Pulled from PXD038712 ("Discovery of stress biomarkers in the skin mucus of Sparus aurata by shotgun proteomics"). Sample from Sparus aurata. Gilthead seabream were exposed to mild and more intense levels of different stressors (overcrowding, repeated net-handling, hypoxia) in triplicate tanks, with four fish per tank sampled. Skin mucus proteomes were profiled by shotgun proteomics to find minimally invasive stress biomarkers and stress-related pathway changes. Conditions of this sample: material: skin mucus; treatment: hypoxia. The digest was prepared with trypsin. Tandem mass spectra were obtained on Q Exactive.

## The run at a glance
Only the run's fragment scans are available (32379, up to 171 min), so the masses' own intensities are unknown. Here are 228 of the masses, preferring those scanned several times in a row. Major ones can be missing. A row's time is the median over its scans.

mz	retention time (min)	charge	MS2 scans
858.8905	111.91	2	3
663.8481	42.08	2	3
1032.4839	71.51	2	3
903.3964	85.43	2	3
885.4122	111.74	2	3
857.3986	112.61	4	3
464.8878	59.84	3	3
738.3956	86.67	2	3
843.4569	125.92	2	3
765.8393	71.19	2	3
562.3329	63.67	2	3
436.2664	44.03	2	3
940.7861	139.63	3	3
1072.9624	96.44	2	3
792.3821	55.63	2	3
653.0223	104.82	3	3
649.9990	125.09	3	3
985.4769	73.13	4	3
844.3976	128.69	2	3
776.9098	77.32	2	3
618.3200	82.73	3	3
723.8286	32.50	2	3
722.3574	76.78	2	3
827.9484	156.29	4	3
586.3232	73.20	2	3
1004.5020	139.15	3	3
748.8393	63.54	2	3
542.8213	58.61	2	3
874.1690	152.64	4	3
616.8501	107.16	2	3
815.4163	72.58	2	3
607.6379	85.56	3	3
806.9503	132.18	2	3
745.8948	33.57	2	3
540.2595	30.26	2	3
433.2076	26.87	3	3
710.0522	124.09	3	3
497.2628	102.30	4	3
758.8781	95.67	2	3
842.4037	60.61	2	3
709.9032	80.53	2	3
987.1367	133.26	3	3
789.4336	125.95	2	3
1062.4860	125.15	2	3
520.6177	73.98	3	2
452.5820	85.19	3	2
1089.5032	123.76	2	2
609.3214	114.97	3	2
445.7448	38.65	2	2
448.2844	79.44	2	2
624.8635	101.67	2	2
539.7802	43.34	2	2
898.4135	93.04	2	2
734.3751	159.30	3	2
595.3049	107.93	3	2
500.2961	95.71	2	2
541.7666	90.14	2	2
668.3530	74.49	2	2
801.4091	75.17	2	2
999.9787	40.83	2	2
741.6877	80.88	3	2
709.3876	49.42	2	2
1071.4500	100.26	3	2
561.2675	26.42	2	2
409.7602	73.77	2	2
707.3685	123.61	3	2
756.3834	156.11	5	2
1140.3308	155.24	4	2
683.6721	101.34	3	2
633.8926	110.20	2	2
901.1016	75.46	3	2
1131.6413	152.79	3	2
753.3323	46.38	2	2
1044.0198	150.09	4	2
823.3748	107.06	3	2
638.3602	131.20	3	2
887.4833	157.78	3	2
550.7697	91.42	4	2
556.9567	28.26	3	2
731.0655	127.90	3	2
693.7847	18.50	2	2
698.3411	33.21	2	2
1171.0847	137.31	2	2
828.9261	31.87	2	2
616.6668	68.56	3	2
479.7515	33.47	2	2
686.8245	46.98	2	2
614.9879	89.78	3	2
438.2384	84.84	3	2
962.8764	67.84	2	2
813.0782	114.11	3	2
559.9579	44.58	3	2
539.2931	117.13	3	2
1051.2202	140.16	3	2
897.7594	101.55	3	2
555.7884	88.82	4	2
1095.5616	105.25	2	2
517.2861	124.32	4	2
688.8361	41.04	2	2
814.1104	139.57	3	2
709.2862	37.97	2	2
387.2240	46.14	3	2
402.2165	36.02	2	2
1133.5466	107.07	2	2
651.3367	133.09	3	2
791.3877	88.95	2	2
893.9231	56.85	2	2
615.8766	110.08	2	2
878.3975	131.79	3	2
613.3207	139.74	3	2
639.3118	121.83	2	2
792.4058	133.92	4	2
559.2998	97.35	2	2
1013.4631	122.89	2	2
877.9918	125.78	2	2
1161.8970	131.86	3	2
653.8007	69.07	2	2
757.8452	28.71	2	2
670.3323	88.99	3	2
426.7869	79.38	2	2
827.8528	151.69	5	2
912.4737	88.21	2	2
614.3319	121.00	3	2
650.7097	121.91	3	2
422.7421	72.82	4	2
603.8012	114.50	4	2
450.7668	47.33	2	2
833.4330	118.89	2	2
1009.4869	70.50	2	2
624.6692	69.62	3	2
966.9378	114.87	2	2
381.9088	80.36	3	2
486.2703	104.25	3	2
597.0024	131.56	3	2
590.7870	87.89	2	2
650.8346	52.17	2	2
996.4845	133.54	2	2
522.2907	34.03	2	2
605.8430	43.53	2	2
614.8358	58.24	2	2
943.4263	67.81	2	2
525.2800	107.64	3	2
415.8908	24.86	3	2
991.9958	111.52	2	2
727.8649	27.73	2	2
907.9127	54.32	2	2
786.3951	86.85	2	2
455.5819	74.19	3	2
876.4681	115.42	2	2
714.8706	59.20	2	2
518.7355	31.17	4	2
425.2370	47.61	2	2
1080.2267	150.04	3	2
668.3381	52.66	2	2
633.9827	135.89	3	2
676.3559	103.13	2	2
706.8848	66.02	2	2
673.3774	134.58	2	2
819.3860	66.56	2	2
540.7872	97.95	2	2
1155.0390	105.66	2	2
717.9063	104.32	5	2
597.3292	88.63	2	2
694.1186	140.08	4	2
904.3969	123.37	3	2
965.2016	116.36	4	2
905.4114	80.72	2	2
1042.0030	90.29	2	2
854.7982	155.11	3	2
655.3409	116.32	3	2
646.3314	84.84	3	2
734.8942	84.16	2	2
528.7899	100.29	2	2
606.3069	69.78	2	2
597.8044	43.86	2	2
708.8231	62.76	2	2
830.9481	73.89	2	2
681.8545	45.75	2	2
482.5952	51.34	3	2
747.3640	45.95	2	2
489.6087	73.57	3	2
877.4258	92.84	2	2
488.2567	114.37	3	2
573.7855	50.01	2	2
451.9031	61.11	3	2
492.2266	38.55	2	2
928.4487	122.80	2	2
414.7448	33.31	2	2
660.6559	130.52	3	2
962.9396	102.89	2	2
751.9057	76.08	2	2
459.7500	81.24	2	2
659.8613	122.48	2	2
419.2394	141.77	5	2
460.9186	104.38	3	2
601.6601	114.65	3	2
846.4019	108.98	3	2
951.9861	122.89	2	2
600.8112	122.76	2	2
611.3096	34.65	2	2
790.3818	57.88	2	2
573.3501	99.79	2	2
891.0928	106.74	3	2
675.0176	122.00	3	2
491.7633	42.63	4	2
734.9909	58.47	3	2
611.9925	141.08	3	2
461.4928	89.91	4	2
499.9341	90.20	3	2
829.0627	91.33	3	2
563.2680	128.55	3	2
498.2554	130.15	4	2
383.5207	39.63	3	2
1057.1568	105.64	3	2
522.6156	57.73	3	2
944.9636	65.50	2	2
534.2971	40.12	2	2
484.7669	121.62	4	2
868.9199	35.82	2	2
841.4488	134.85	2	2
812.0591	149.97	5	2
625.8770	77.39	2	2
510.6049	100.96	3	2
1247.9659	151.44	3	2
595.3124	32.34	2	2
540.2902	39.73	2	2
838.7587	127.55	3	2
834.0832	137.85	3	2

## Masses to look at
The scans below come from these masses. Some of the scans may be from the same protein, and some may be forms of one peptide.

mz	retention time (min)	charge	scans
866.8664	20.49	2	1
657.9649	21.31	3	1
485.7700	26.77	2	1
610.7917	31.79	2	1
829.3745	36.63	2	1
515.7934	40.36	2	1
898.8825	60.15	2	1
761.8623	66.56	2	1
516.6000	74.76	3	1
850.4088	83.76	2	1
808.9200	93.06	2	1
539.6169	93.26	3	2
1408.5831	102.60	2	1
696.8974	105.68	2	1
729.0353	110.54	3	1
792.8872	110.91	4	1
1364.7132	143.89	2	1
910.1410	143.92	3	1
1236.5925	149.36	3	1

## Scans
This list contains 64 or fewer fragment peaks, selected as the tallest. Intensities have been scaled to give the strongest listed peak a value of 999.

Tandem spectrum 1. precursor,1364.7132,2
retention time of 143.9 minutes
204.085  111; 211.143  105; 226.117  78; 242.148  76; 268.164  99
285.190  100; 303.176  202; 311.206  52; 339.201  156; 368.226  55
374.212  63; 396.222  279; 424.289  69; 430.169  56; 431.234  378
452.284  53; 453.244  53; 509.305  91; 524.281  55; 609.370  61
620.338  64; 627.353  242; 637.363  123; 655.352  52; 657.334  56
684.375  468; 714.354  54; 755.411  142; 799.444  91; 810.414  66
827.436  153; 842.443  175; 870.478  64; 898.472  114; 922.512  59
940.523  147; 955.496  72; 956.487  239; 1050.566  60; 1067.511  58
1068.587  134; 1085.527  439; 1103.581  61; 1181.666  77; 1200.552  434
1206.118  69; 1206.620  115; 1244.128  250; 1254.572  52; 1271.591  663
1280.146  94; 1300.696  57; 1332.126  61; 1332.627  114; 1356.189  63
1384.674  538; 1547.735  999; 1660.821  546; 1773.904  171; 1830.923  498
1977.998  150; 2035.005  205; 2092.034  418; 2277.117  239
Fragment assignments: internal-PI (211.14); internal-GAP (226.12); b3 (242.15); internal-PIG (268.16); y3 (303.18); a4 (311.21); b4 (339.20); y4 (374.21); internal-PIGQ (396.22); a5 (424.29); y5 (431.23); b5 (452.28); internal-PIGQG (453.24); b6 (509.31); a7 (609.37); b7-NH3 (620.34); y7 (627.35); b7 (637.36); y8 (684.38); y9 (755.41); y10 (842.44); a10 (870.48); b10 (898.47); b11 (955.50); y11 (956.49); b12-H2O (1050.57); y12-H2O (1067.51); b12 (1068.59); y12 (1085.53); b13 (1181.67); y13 (1200.55); y26 2+ (1244.13); y14-NH3 (1254.57); y14 (1271.59); p-NH3 2+ (1356.19); y15 (1384.67); y16 (1547.74); y17 (1660.82); y18 (1773.90); y19 (1830.92); y20 (1978.00); y21 (2035.01); y22 (2092.03); y24 (2277.12)
Peptide: LGAPIGQGGFGLIYLADENSAGPVGAGAR
Est. probability: 0.99

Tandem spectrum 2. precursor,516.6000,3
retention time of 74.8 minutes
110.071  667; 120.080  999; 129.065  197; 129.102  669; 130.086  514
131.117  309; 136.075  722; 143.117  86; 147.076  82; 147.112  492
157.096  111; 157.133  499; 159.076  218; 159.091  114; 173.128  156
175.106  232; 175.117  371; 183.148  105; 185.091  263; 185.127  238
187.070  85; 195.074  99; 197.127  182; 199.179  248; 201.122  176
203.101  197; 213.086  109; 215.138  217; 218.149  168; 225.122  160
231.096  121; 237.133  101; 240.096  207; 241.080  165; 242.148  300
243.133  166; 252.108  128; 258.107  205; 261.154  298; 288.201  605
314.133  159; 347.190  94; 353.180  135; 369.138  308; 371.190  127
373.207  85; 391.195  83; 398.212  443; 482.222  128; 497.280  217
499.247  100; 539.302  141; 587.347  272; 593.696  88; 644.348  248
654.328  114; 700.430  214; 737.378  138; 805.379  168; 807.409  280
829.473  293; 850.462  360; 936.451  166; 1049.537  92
Fragment assignments: H immonium (110.07); F immonium (120.08); y1-H2O (129.10); y1-NH3 (130.09); Y immonium (136.08); y1 (147.11); b2-NH3 (225.12); b2 (242.15); y2 (261.15); b3-H2O (353.18); b3 (371.19); y3 (398.21); b4-NH3 (482.22); y4 (497.28); b4 (499.25); y5 (644.35); y6 (807.41); y7 (936.45); y8 (1049.54)
Peptide: LQEQLEYFVHNK
Est. probability: 0.99

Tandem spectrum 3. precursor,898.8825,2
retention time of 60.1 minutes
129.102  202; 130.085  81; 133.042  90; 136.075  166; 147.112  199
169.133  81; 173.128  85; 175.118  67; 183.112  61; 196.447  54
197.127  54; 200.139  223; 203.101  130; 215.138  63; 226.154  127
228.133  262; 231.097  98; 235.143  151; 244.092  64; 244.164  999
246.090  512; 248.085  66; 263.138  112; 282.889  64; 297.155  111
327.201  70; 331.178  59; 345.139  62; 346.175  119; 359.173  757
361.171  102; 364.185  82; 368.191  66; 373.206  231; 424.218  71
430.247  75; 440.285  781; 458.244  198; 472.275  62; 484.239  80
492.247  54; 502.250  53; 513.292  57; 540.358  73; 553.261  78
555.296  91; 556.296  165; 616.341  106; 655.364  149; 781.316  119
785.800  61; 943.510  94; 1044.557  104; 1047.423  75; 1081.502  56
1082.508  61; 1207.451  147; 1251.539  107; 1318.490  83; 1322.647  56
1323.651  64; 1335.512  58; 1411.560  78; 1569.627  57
Fragment assignments: y1-H2O (129.10); y1-NH3 (130.09); C(cam) immonium (133.04); y1 (147.11); a2 (200.14); b2 (228.13); b3-H2O (297.16); b4-H2O (368.19); y4 (492.25); y6 (781.32); y11 (1251.54); y12 (1411.56); y14 (1569.63)
Peptide: NLSAC[Carbamidomethyl]GGQEVC[Carbamidomethyl]EDMVK
Est. probability: 0.90

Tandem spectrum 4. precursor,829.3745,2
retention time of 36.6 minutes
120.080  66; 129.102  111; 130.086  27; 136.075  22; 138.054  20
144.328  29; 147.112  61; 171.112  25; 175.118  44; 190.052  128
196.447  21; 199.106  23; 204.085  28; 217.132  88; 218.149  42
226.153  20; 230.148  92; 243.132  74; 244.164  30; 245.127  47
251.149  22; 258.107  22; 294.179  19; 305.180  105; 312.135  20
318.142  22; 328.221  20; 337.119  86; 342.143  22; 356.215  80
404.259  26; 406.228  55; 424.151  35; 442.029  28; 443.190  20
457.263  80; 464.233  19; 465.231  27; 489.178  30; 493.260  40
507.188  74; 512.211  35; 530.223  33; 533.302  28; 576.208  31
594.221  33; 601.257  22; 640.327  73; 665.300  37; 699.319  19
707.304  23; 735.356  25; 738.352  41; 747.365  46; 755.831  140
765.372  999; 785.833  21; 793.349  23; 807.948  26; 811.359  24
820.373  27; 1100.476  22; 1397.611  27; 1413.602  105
Fragment assignments: F immonium (120.08); y1-H2O (129.10); y1-NH3 (130.09); Y immonium (136.08); y1 (147.11); a2 (217.13); b2 (245.13); y3 (404.26); y4 (533.30); y12 2+ (707.30); y6 (735.36); y13 2+ (755.83); y9 (1100.48); y12 (1413.60)
Peptide: FPPTDSYDSDETRK
Est. probability: 0.99

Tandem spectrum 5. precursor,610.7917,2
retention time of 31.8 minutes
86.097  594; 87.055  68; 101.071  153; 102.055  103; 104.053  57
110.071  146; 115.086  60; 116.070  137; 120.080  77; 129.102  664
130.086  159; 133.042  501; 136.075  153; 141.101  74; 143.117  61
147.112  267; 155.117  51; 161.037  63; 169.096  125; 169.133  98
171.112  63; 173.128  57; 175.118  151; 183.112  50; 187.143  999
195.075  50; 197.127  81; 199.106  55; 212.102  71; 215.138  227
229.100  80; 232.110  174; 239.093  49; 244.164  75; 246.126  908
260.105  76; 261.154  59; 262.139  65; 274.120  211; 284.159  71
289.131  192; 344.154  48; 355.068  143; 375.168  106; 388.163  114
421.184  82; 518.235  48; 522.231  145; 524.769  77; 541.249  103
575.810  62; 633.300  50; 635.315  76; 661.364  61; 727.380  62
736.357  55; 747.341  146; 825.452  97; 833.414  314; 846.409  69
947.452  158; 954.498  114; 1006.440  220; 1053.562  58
Fragment assignments: L/I immonium (86.10); N immonium (87.06); y1-H2O (129.10); y1-NH3 (130.09); a1 (133.04); y1 (147.11); a2 (246.13); y2 (261.15); b2 (274.12); internal-LTC[Carbamidomethyl] (375.17); b3 (388.16); y3 (421.18); y4 (522.23); y5 (635.32); y6 (736.36); y7 (833.41); y8 (947.45)
Peptide: C[Carbamidomethyl]INPTLTC[Carbamidomethyl]NK
Est. probability: 0.99

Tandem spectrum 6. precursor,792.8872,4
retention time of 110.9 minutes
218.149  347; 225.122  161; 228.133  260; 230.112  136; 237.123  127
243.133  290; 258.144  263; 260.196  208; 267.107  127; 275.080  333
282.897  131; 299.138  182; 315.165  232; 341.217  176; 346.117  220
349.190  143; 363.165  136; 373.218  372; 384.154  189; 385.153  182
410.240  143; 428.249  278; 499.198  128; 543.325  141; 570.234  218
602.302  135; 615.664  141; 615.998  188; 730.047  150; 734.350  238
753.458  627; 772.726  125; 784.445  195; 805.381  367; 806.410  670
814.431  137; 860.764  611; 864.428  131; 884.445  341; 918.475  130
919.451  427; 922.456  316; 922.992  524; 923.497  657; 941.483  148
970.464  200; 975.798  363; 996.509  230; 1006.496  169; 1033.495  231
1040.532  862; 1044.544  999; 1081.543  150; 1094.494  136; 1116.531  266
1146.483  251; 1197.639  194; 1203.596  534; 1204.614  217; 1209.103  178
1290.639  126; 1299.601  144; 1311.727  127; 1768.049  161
Fragment assignments: y2 (218.15); b2-H2O (225.12); b2 (243.13); internal-C[Carbamidomethyl]NA (346.12); y3 (349.19); b3-H2O (385.15); b4-H2O (499.20); b5-H2O (570.23); y15 3+ (615.66); y15 3+ isotope (616.00); y19 3+ (772.73); y7 (805.38); y20 3+ (806.41); y21 3+ (860.76); y22 3+ (884.45); y23 3+ (922.46); y15 2+ (922.99); y15 2+ isotope (923.50); y24 3+ (975.80); y20 2+ (1209.10); y21 2+ (1290.64)
Peptide: EIC[Carbamidomethyl]NAYTELNDPIRQRELFEQQAMAK isolated at M+1
Est. probability: 0.90

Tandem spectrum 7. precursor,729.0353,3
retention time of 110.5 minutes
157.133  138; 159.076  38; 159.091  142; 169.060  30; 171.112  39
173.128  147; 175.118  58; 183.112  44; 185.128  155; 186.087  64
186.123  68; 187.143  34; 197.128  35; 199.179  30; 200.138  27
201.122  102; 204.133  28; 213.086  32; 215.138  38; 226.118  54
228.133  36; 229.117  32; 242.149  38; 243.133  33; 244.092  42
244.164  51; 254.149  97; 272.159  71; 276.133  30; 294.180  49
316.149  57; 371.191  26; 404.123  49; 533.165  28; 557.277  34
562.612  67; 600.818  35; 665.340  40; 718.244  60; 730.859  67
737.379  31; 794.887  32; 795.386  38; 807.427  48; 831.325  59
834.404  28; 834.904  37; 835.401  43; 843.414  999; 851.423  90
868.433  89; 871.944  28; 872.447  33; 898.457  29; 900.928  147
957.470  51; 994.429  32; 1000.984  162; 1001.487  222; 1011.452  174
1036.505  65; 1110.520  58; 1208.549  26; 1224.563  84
Fragment assignments: a2 (157.13); internal-AS (159.08); internal-SL-CO (173.13); y1 (175.12); internal-SL-H2O (183.11); b2 (185.13); internal-SL (201.12); internal-DP (213.09); internal-EI-CO (215.14); internal-PQ (226.12); internal-LD (229.12); internal-EI (243.13); a3 (244.16); b3-H2O (254.15); b3 (272.16); internal-SLD (316.15); internal-QEI (371.19); y9 2+ (600.82); y10 2+ (665.34); y11 2+ (730.86); y12 2+ (794.89); y12 2+ isotope (795.39); y13-H2O 2+ (834.40); y13-NH3 2+ (834.90); y13-NH3 2+ isotope (835.40); y13 2+ (843.41); y14 2+ (900.93); y15 2+ (957.47); y16 2+ (1000.98); y16 2+ isotope (1001.49); y17 2+ (1036.51); b11-H2O (1224.56)
Peptide: LASLDPQMEQEIEEIRQR
Est. probability: 0.99

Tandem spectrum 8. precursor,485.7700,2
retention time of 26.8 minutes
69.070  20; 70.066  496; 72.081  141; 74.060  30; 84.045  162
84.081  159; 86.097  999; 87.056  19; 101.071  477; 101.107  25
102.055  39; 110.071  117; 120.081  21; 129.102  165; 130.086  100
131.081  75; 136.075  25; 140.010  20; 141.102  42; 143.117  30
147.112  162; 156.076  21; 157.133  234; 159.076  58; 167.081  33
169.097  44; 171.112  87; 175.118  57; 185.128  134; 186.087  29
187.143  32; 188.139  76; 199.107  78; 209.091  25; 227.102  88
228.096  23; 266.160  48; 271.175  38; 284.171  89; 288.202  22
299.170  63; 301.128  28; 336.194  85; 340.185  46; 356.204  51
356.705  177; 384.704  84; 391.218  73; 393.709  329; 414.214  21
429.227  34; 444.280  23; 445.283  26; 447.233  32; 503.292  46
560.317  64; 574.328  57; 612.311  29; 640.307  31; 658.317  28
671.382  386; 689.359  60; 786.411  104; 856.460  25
Fragment assignments: P immonium (70.07); E-H2O immonium (84.05); K-NH3 immonium (84.08); L/I immonium (86.10); K immonium (101.11); E immonium (102.06); H immonium (110.07); y1-H2O (129.10); y1-NH3 (130.09); Y immonium (136.08); internal-AP-CO (141.10); y1 (147.11); a2 (157.13); internal-AP (169.10); b2 (185.13); internal-PE-CO (199.11); internal-PE-H2O (209.09); internal-PE (227.10); y2-H2O (266.16); y2 (284.17); internal-YH (301.13); internal-PEL (340.19); y6-H2O 2+ (384.70); y6 2+ (393.71); internal-LYH (414.21); y7 2+ (429.23); y3 (447.23); y4 (560.32); internal-PELYH (640.31); y5 (689.36); y6 (786.41)
Peptide: IAPELYHK
Est. probability: 0.99

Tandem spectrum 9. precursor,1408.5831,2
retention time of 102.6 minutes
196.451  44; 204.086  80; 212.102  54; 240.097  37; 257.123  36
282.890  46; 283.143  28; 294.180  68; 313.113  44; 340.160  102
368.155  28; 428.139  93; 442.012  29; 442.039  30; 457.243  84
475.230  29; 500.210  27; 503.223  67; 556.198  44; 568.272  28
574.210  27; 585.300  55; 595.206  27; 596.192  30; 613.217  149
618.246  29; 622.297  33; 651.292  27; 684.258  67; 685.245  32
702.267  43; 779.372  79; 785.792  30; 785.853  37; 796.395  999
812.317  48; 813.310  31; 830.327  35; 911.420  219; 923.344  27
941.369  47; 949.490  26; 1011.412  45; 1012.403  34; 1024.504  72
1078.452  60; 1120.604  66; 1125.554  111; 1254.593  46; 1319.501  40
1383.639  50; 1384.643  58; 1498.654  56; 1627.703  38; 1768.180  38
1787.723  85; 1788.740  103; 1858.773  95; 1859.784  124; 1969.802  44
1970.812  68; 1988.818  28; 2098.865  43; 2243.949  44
Fragment assignments: internal-PN (212.10); internal-QQ (257.12); y2 (294.18); b3-H2O (313.11); internal-PNQ (340.16); b4-H2O (428.14); y3 (457.24); internal-PNQY (503.22); b5-H2O (556.20); y4-NH3 (568.27); b5 (574.21); y4 (585.30); b6-H2O (613.22); b7-H2O (684.26); b7-NH3 (685.25); b7 (702.27); y6-NH3 (779.37); y6 (796.40); b8-H2O (812.32); b8 (830.33); y7 (911.42); b10-H2O (1011.41); y8 (1024.50); y9 (1125.55); y10 (1254.59); y11 (1383.64); y11 isotope (1384.64); y12 (1498.65); y13 (1627.70); y14 (1787.72); y14 isotope (1788.74); y15 (1858.77); y15 isotope (1859.78); y16-NH3 (1969.80); y16-NH3 isotope (1970.81)
Peptide: ESNDQGAQQAC[Carbamidomethyl]EDEETLDPNQYFK
Est. probability: 0.99

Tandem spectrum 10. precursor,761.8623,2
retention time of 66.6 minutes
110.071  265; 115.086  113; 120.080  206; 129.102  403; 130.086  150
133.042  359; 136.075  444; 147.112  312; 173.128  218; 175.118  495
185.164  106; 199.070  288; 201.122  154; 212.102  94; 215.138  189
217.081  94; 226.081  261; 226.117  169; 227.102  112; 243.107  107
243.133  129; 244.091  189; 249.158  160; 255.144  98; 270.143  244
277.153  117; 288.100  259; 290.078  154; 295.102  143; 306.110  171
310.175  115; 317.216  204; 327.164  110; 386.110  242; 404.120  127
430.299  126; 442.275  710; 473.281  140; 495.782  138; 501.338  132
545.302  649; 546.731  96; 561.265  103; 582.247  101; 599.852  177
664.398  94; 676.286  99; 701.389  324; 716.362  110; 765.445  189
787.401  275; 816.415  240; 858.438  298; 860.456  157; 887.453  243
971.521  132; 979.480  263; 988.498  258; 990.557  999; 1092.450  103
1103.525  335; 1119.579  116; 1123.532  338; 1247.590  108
Fragment assignments: y1-H2O (129.10); y1-NH3 (130.09); C(cam) immonium (133.04); Y immonium (136.08); y1 (147.11); b2-H2O (226.08); b2 (244.09); y3 (317.22); internal-PQT (327.16); b3-H2O (386.11); b3 (404.12); y4 (430.30); y9 2+ (495.78); y5 (501.34); internal-PQTYA (561.27); y6 (664.40); y7 (765.45); y9 (990.56)
Peptide: ENC[Carbamidomethyl]EPQTYAIGLK
Est. probability: 0.99

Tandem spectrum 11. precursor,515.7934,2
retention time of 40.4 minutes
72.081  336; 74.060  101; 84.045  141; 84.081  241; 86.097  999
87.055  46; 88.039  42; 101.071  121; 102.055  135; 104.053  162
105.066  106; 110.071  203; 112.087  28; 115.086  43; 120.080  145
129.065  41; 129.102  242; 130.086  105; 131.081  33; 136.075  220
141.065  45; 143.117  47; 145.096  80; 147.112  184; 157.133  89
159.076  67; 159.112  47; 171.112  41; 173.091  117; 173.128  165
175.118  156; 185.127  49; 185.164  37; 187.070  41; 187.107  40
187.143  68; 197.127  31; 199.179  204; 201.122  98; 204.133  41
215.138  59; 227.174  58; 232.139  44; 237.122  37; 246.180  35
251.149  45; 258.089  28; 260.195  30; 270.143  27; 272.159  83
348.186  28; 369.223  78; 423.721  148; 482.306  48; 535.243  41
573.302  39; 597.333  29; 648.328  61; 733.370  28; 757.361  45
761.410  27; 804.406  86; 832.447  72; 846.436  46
Fragment assignments: V immonium (72.08); E-H2O immonium (84.05); K-NH3 immonium (84.08); L/I immonium (86.10); D immonium (88.04); E immonium (102.06); y1-H2O (129.10); y1-NH3 (130.09); y1 (147.11); a2 (199.18); b2 (227.17); y2 (246.18); y7 (733.37); y8 (804.41)
Peptide: IIAVSDGEVK
Est. probability: 0.90

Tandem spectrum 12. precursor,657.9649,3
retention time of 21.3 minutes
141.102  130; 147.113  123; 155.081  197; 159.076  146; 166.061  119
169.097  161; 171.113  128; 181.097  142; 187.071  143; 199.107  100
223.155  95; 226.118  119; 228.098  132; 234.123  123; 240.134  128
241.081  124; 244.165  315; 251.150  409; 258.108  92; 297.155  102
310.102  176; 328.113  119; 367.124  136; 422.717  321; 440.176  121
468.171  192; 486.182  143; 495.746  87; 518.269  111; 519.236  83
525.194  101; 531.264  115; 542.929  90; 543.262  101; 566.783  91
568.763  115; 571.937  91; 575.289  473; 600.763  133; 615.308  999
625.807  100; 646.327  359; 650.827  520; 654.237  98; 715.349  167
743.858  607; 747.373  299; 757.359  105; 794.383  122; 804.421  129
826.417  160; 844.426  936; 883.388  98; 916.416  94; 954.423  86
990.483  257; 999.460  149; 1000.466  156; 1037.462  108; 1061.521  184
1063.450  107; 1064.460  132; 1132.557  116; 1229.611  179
Fragment assignments: y1 (147.11); internal-APA (240.13); b2 (241.08); internal-GEA (258.11); internal-PAAG (297.16); b3-H2O (310.10); b3 (328.11); b4-H2O (367.12); b5-H2O (468.17); b5 (486.18); y8 2+ (495.75); b6-H2O (525.19); y9 2+ (531.26); y10 2+ (566.78); y11 2+ (615.31); y12 2+ (650.83); b7-H2O (654.24); y13 2+ (715.35); y14 2+ (743.86); y15 2+ (794.38); y6 (804.42); y8 (990.48); y9 (1061.52); y10 (1132.56); y11 (1229.61)
Peptide: [Gln->pyro-Glu]-QESGTGEAPAAGEDEERKK
Est. probability: 0.99

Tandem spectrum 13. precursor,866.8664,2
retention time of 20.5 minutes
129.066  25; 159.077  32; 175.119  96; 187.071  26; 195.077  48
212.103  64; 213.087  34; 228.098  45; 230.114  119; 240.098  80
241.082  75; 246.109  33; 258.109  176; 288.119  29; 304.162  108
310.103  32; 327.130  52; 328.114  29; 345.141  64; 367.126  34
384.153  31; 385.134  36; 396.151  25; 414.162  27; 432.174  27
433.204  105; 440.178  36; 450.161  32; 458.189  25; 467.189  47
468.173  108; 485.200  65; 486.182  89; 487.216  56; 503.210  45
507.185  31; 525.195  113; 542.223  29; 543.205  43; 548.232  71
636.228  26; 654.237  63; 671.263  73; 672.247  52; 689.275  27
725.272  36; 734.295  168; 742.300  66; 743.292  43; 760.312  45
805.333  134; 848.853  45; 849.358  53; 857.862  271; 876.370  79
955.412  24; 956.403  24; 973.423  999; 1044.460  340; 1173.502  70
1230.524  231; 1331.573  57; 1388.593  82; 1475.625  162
Fragment assignments: internal-AG (129.07); internal-GT (159.08); y1 (175.12); internal-GE (187.07); internal-SGT-H2O (228.10); a2 (230.11); b2-H2O (240.10); b2-NH3 (241.08); internal-SGT (246.11); b2 (258.11); internal-TGE (288.12); y2 (304.16); b3-H2O (327.13); b3-NH3 (328.11); b3 (345.14); b4-H2O (384.15); b4-NH3 (385.13); y3 (433.20); b5-H2O (485.20); b5-NH3 (486.18); y9 2+ (487.22); b5 (503.21); b6-H2O (542.22); b6-NH3 (543.21); y4 (548.23); b7-H2O (671.26); b7-NH3 (672.25); b7 (689.28); y6 (734.30); b8-H2O (742.30); b8-NH3 (743.29); b8 (760.31); y7 (805.33); p-H2O 2+ (857.86); y8 (876.37); y9-H2O (955.41); y9-NH3 (956.40); y9 (973.42); y10 (1044.46); y11 (1173.50); y12 (1230.52); y13 (1331.57); y14 (1388.59); y15 (1475.63)
Peptide: QESGTGEAPAAGEDEER
Est. probability: 0.99

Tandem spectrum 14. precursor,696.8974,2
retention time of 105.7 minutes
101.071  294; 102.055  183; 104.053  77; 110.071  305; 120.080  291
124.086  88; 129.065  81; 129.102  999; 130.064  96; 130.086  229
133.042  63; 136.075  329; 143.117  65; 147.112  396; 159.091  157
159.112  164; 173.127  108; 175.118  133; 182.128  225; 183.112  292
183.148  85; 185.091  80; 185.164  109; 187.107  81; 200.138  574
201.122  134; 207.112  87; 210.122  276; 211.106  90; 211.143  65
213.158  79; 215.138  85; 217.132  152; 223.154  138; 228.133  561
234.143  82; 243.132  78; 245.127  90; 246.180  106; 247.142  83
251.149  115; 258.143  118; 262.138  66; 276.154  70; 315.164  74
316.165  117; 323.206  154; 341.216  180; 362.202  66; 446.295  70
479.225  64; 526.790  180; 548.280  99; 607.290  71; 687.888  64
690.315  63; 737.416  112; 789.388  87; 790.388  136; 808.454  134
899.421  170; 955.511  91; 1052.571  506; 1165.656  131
Fragment assignments: a1 (101.07); F immonium (120.08); y1-H2O (129.10); y1-NH3 (130.09); Y immonium (136.08); y1 (147.11); internal-TV-CO (173.13); internal-TV-H2O (183.11); internal-LP-CO (183.15); internal-VL-CO (185.16); a2 (200.14); internal-TV (201.12); b2-H2O (210.12); b2-NH3 (211.11); internal-LP (211.14); internal-VL (213.16); internal-PF-CO (217.13); b2 (228.13); internal-PF (245.13); y2 (246.18); internal-PFA (316.17); b3-H2O (323.21); b3 (341.22); y4 (446.30); internal-PFAY (479.23); y9 2+ (526.79); p-H2O 2+ (687.89); y6 (737.42); y7 (808.45); y8 (955.51); y9 (1052.57); y10 (1165.66)
Peptide: QVLPFAYQTVVK
Est. probability: 0.99

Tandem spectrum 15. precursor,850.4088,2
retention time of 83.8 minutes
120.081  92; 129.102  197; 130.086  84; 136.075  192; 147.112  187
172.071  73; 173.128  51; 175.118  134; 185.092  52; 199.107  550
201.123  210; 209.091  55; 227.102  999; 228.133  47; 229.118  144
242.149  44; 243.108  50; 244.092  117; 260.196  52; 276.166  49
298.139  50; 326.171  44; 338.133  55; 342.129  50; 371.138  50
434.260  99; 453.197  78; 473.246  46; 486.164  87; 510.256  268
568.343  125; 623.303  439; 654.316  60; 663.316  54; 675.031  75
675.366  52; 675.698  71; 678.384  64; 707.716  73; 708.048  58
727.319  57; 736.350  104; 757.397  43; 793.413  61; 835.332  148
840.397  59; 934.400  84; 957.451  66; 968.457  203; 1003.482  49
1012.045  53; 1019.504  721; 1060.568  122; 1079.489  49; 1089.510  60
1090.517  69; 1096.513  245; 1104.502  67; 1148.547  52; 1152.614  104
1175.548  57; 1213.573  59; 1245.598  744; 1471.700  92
Fragment assignments: y1-H2O (129.10); y1-NH3 (130.09); y1 (147.11); a2 (201.12); b2 (229.12); b3 (326.17); internal-PED (342.13); y4 (434.26); internal-EPEP (453.20); y9 2+ (510.26); y11 2+ (623.30); y6 (678.38); y13 2+ (736.35); y7 (793.41); y9 (1019.50); y10 (1148.55); y11 (1245.60); y13 (1471.70)
Peptide: VEPEPEPEDMISTVK
Est. probability: 0.99

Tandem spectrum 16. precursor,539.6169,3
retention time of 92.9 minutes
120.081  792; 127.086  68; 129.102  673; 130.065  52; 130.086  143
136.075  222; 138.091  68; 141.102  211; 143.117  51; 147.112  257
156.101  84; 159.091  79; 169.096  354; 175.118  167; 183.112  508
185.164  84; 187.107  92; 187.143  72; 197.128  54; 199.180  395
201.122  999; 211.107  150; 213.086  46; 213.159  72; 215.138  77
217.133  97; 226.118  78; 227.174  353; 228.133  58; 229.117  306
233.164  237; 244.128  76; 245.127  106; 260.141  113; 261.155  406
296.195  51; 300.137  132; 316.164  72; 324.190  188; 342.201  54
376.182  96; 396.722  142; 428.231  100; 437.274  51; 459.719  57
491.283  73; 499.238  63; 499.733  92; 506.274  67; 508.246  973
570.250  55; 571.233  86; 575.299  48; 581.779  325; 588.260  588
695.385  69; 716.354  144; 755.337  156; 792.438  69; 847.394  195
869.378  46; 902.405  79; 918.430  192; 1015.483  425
Fragment assignments: F immonium (120.08); y1-H2O (129.10); y1-NH3 (130.09); internal-PA-CO (141.10); y1 (147.11); internal-PA (169.10); internal-VL-CO (185.16); internal-LL-CO (199.18); a2 (201.12); b2-H2O (211.11); internal-PD (213.09); internal-VL (213.16); internal-FP-CO (217.13); internal-LL (227.17); b2 (229.12); y2-NH3 (244.13); internal-FP (245.13); internal-MK (260.14); y2 (261.16); internal-PAM (300.14); internal-FPA (316.16); b3-H2O (324.19); b3 (342.20); y3 (376.18); internal-PAMK (428.23); b4-H2O (437.27); y8 2+ (459.72); y9-H2O 2+ (499.24); y9-NH3 2+ (499.73); y9 2+ (508.25); y5-H2O (570.25); y5-NH3 (571.23); y10 2+ (581.78); y5 (588.26); y6 (716.35); y7 (847.39); y8 (918.43); y9 (1015.48)
Peptide: EVLLFPAMKPDDNK
Est. probability: 0.99

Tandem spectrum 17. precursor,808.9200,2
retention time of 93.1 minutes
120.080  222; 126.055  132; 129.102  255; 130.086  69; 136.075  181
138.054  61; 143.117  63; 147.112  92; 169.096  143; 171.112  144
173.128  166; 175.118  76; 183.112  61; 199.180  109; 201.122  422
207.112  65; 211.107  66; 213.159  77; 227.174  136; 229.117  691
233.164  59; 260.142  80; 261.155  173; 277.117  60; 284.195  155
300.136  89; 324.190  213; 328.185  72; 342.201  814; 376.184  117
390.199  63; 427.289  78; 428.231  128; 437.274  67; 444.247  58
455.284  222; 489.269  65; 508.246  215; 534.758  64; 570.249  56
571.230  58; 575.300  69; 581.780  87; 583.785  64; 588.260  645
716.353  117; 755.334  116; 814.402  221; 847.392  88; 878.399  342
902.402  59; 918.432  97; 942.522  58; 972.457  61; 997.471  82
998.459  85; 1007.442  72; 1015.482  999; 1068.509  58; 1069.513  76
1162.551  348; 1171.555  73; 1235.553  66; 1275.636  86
Same neutral mass as scan 16, in a different charge state and at about the same time. Shared peaks include scan 16's y3, y5, y6, y7, y8, y9, y9 2+ and y10 2+.
Fragment assignments: F immonium (120.08); y1-H2O (129.10); y1-NH3 (130.09); y1 (147.11); internal-PA (169.10); internal-LL-CO (199.18); a2 (201.12); b2-H2O (211.11); internal-VL (213.16); internal-LL (227.17); b2 (229.12); internal-MK (260.14); y2 (261.16); internal-PAM (300.14); b3-H2O (324.19); b3 (342.20); y3 (376.18); a4 (427.29); internal-PAMK (428.23); b4-H2O (437.27); b4 (455.28); y9 2+ (508.25); y5-H2O (570.25); y5-NH3 (571.23); y10 2+ (581.78); y5 (588.26); y6 (716.35); y7 (847.39); y8 (918.43); y9-H2O (997.47); y9-NH3 (998.46); y9 (1015.48); y10 (1162.55); y11 (1275.64)
Peptide: EVLLFPAMKPDDNK
Est. probability: 0.99

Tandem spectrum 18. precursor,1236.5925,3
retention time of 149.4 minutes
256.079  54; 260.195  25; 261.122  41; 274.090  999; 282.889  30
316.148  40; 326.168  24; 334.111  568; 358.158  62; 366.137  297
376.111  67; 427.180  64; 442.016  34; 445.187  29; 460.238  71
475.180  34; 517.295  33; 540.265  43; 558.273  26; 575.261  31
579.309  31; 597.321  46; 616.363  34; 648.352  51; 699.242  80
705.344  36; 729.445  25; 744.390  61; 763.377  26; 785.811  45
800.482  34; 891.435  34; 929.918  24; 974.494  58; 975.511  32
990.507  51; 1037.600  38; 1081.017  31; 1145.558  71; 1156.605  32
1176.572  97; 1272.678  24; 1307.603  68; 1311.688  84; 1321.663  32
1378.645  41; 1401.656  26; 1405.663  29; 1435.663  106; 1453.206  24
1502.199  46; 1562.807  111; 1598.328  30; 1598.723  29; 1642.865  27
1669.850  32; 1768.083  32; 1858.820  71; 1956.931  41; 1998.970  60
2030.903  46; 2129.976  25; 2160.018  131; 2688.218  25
Fragment assignments: y2 (260.20); b3 (316.15); b4-H2O (427.18); b4 (445.19); b5-H2O (540.27); b5 (558.27); y6 (648.35); b6 (705.34); y7 (763.38); y8 (891.44); y17 2+ (929.92); y9 (990.51); y11 (1176.57); y12 (1307.60); y13 (1378.65); y14 (1435.66); y28 2+ (1502.20); y15 (1598.72)
Peptide: SLDELFPPTTTVFMVGNPYYGAMGEVQDSSDVIK
Est. probability: 0.90

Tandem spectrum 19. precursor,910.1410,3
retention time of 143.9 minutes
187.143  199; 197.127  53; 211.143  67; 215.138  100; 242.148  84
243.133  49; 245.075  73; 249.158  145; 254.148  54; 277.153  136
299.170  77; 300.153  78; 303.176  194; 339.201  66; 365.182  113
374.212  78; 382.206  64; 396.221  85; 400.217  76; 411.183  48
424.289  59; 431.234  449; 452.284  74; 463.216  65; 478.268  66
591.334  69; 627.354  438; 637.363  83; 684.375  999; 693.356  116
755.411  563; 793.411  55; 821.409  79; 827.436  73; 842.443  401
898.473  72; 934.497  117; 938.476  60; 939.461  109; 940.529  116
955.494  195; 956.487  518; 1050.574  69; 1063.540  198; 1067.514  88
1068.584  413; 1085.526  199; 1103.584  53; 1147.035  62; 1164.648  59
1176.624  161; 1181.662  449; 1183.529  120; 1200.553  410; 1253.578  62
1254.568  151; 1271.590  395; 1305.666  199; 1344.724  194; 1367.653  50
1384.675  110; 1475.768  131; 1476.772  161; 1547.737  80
The same neutral mass as scan 1, in a different charge state and at about the same time. The peaks in common include scan 1's y9, y10, y11, y12, y13, y14, y15 and y16.
Fragment assignments: internal-PV (197.13); internal-PI (211.14); b3 (242.15); internal-DE (245.08); internal-IY-CO (249.16); internal-GPV (254.15); internal-IY (277.15); internal-IGQ (299.17); internal-LAD (300.15); y3 (303.18); b4 (339.20); y4 (374.21); internal-PVGAG (382.21); internal-PIGQ (396.22); a5 (424.29); y5 (431.23); b5 (452.28); internal-YLAD (463.22); y7 (627.35); b7 (637.36); y8 (684.38); y9 (755.41); y10 (842.44); b10 (898.47); b11-NH3 (938.48); y11-NH3 (939.46); b11 (955.49); y11 (956.49); b12-H2O (1050.57); y12-H2O (1067.51); b12 (1068.58); y12 (1085.53); b13 (1181.66); y13-NH3 (1183.53); y13 (1200.55); y14-H2O (1253.58); y14-NH3 (1254.57); y14 (1271.59); b14 (1344.72); y15-NH3 (1367.65); y15 (1384.68); y16 (1547.74)
Peptide: LGAPIGQGGFGLIYLADENSAGPVGAGAR
Est. probability: 0.99
Probable second peptide in the scan: TLQGLEIELQSQLSMK (2+, m/z 909.49): b2 (215.14); y3 (365.18); b4 (400.22); y4 (478.27); y6 (693.36); y7 (821.41); y8 (934.50); y9 (1063.54); y10 (1176.62); y11 (1305.67); y13 (1475.77)

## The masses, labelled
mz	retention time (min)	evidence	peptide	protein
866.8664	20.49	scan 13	QESGTGEAPAAGEDEER	DENR
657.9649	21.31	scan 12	[Gln->pyro-Glu]-QESGTGEAPAAGEDEERKK	DENR
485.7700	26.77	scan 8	IAPELYHK	KARS1
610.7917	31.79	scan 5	C[Carbamidomethyl]INPTLTC[Carbamidomethyl]NK	Complement component 6, duplicate 2 (A0A671WTN8)
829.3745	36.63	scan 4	FPPTDSYDSDETRK	KARS1
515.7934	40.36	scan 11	IIAVSDGEVK	XRN1
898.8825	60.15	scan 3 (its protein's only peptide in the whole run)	NLSAC[Carbamidomethyl]GGQEVC[Carbamidomethyl]EDMVK	HEATR3 (rests on one peptide)
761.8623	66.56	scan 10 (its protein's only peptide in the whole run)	ENC[Carbamidomethyl]EPQTYAIGLK	ETFDH (rests on one peptide)
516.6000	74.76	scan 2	LQEQLEYFVHNK	XRN1
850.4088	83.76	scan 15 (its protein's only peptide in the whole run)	VEPEPEPEDMISTVK	BAZ1B (rests on one peptide)
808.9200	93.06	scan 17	EVLLFPAMKPDDNK	KARS1
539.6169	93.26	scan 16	EVLLFPAMKPDDNK	KARS1
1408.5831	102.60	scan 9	ESNDQGAQQAC[Carbamidomethyl]EDEETLDPNQYFK	KARS1
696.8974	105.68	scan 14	QVLPFAYQTVVK	XRN1
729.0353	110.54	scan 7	LASLDPQMEQEIEEIRQR	non-specific serine/threonine protein kinase (A0A671UER4)
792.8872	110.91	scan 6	EIC[Carbamidomethyl]NAYTELNDPIRQRELFEQQAMAK isolated at M+1	KARS1
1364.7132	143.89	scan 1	LGAPIGQGGFGLIYLADENSAGPVGAGAR	VRK1
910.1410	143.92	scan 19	LGAPIGQGGFGLIYLADENSAGPVGAGAR	VRK1
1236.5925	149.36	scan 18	SLDELFPPTTTVFMVGNPYYGAMGEVQDSSDVIK	XRN1

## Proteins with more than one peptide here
- Scans 2, 11, 14 and 18: 4 peptides of 5'-3' exoribonuclease 1 (XRN1, A0A671WIT7). These scans cover residues 143-154, 711-720, 805-816 and 830-863 of its 1658 residues.
- Scans 4, 6, 8, 9, 16 and 17: 5 peptides of Lysine--tRNA ligase (KARS1, A0A671XKX2). These scans cover residues 75-98, 318-325, 428-441, 514-539 and 586-599 of its 609 residues.
- Scans 12 and 13: 2 peptides of Density-regulated protein (DENR, A0A671UNI0). These scans cover residues 72-90 of its 190 residues.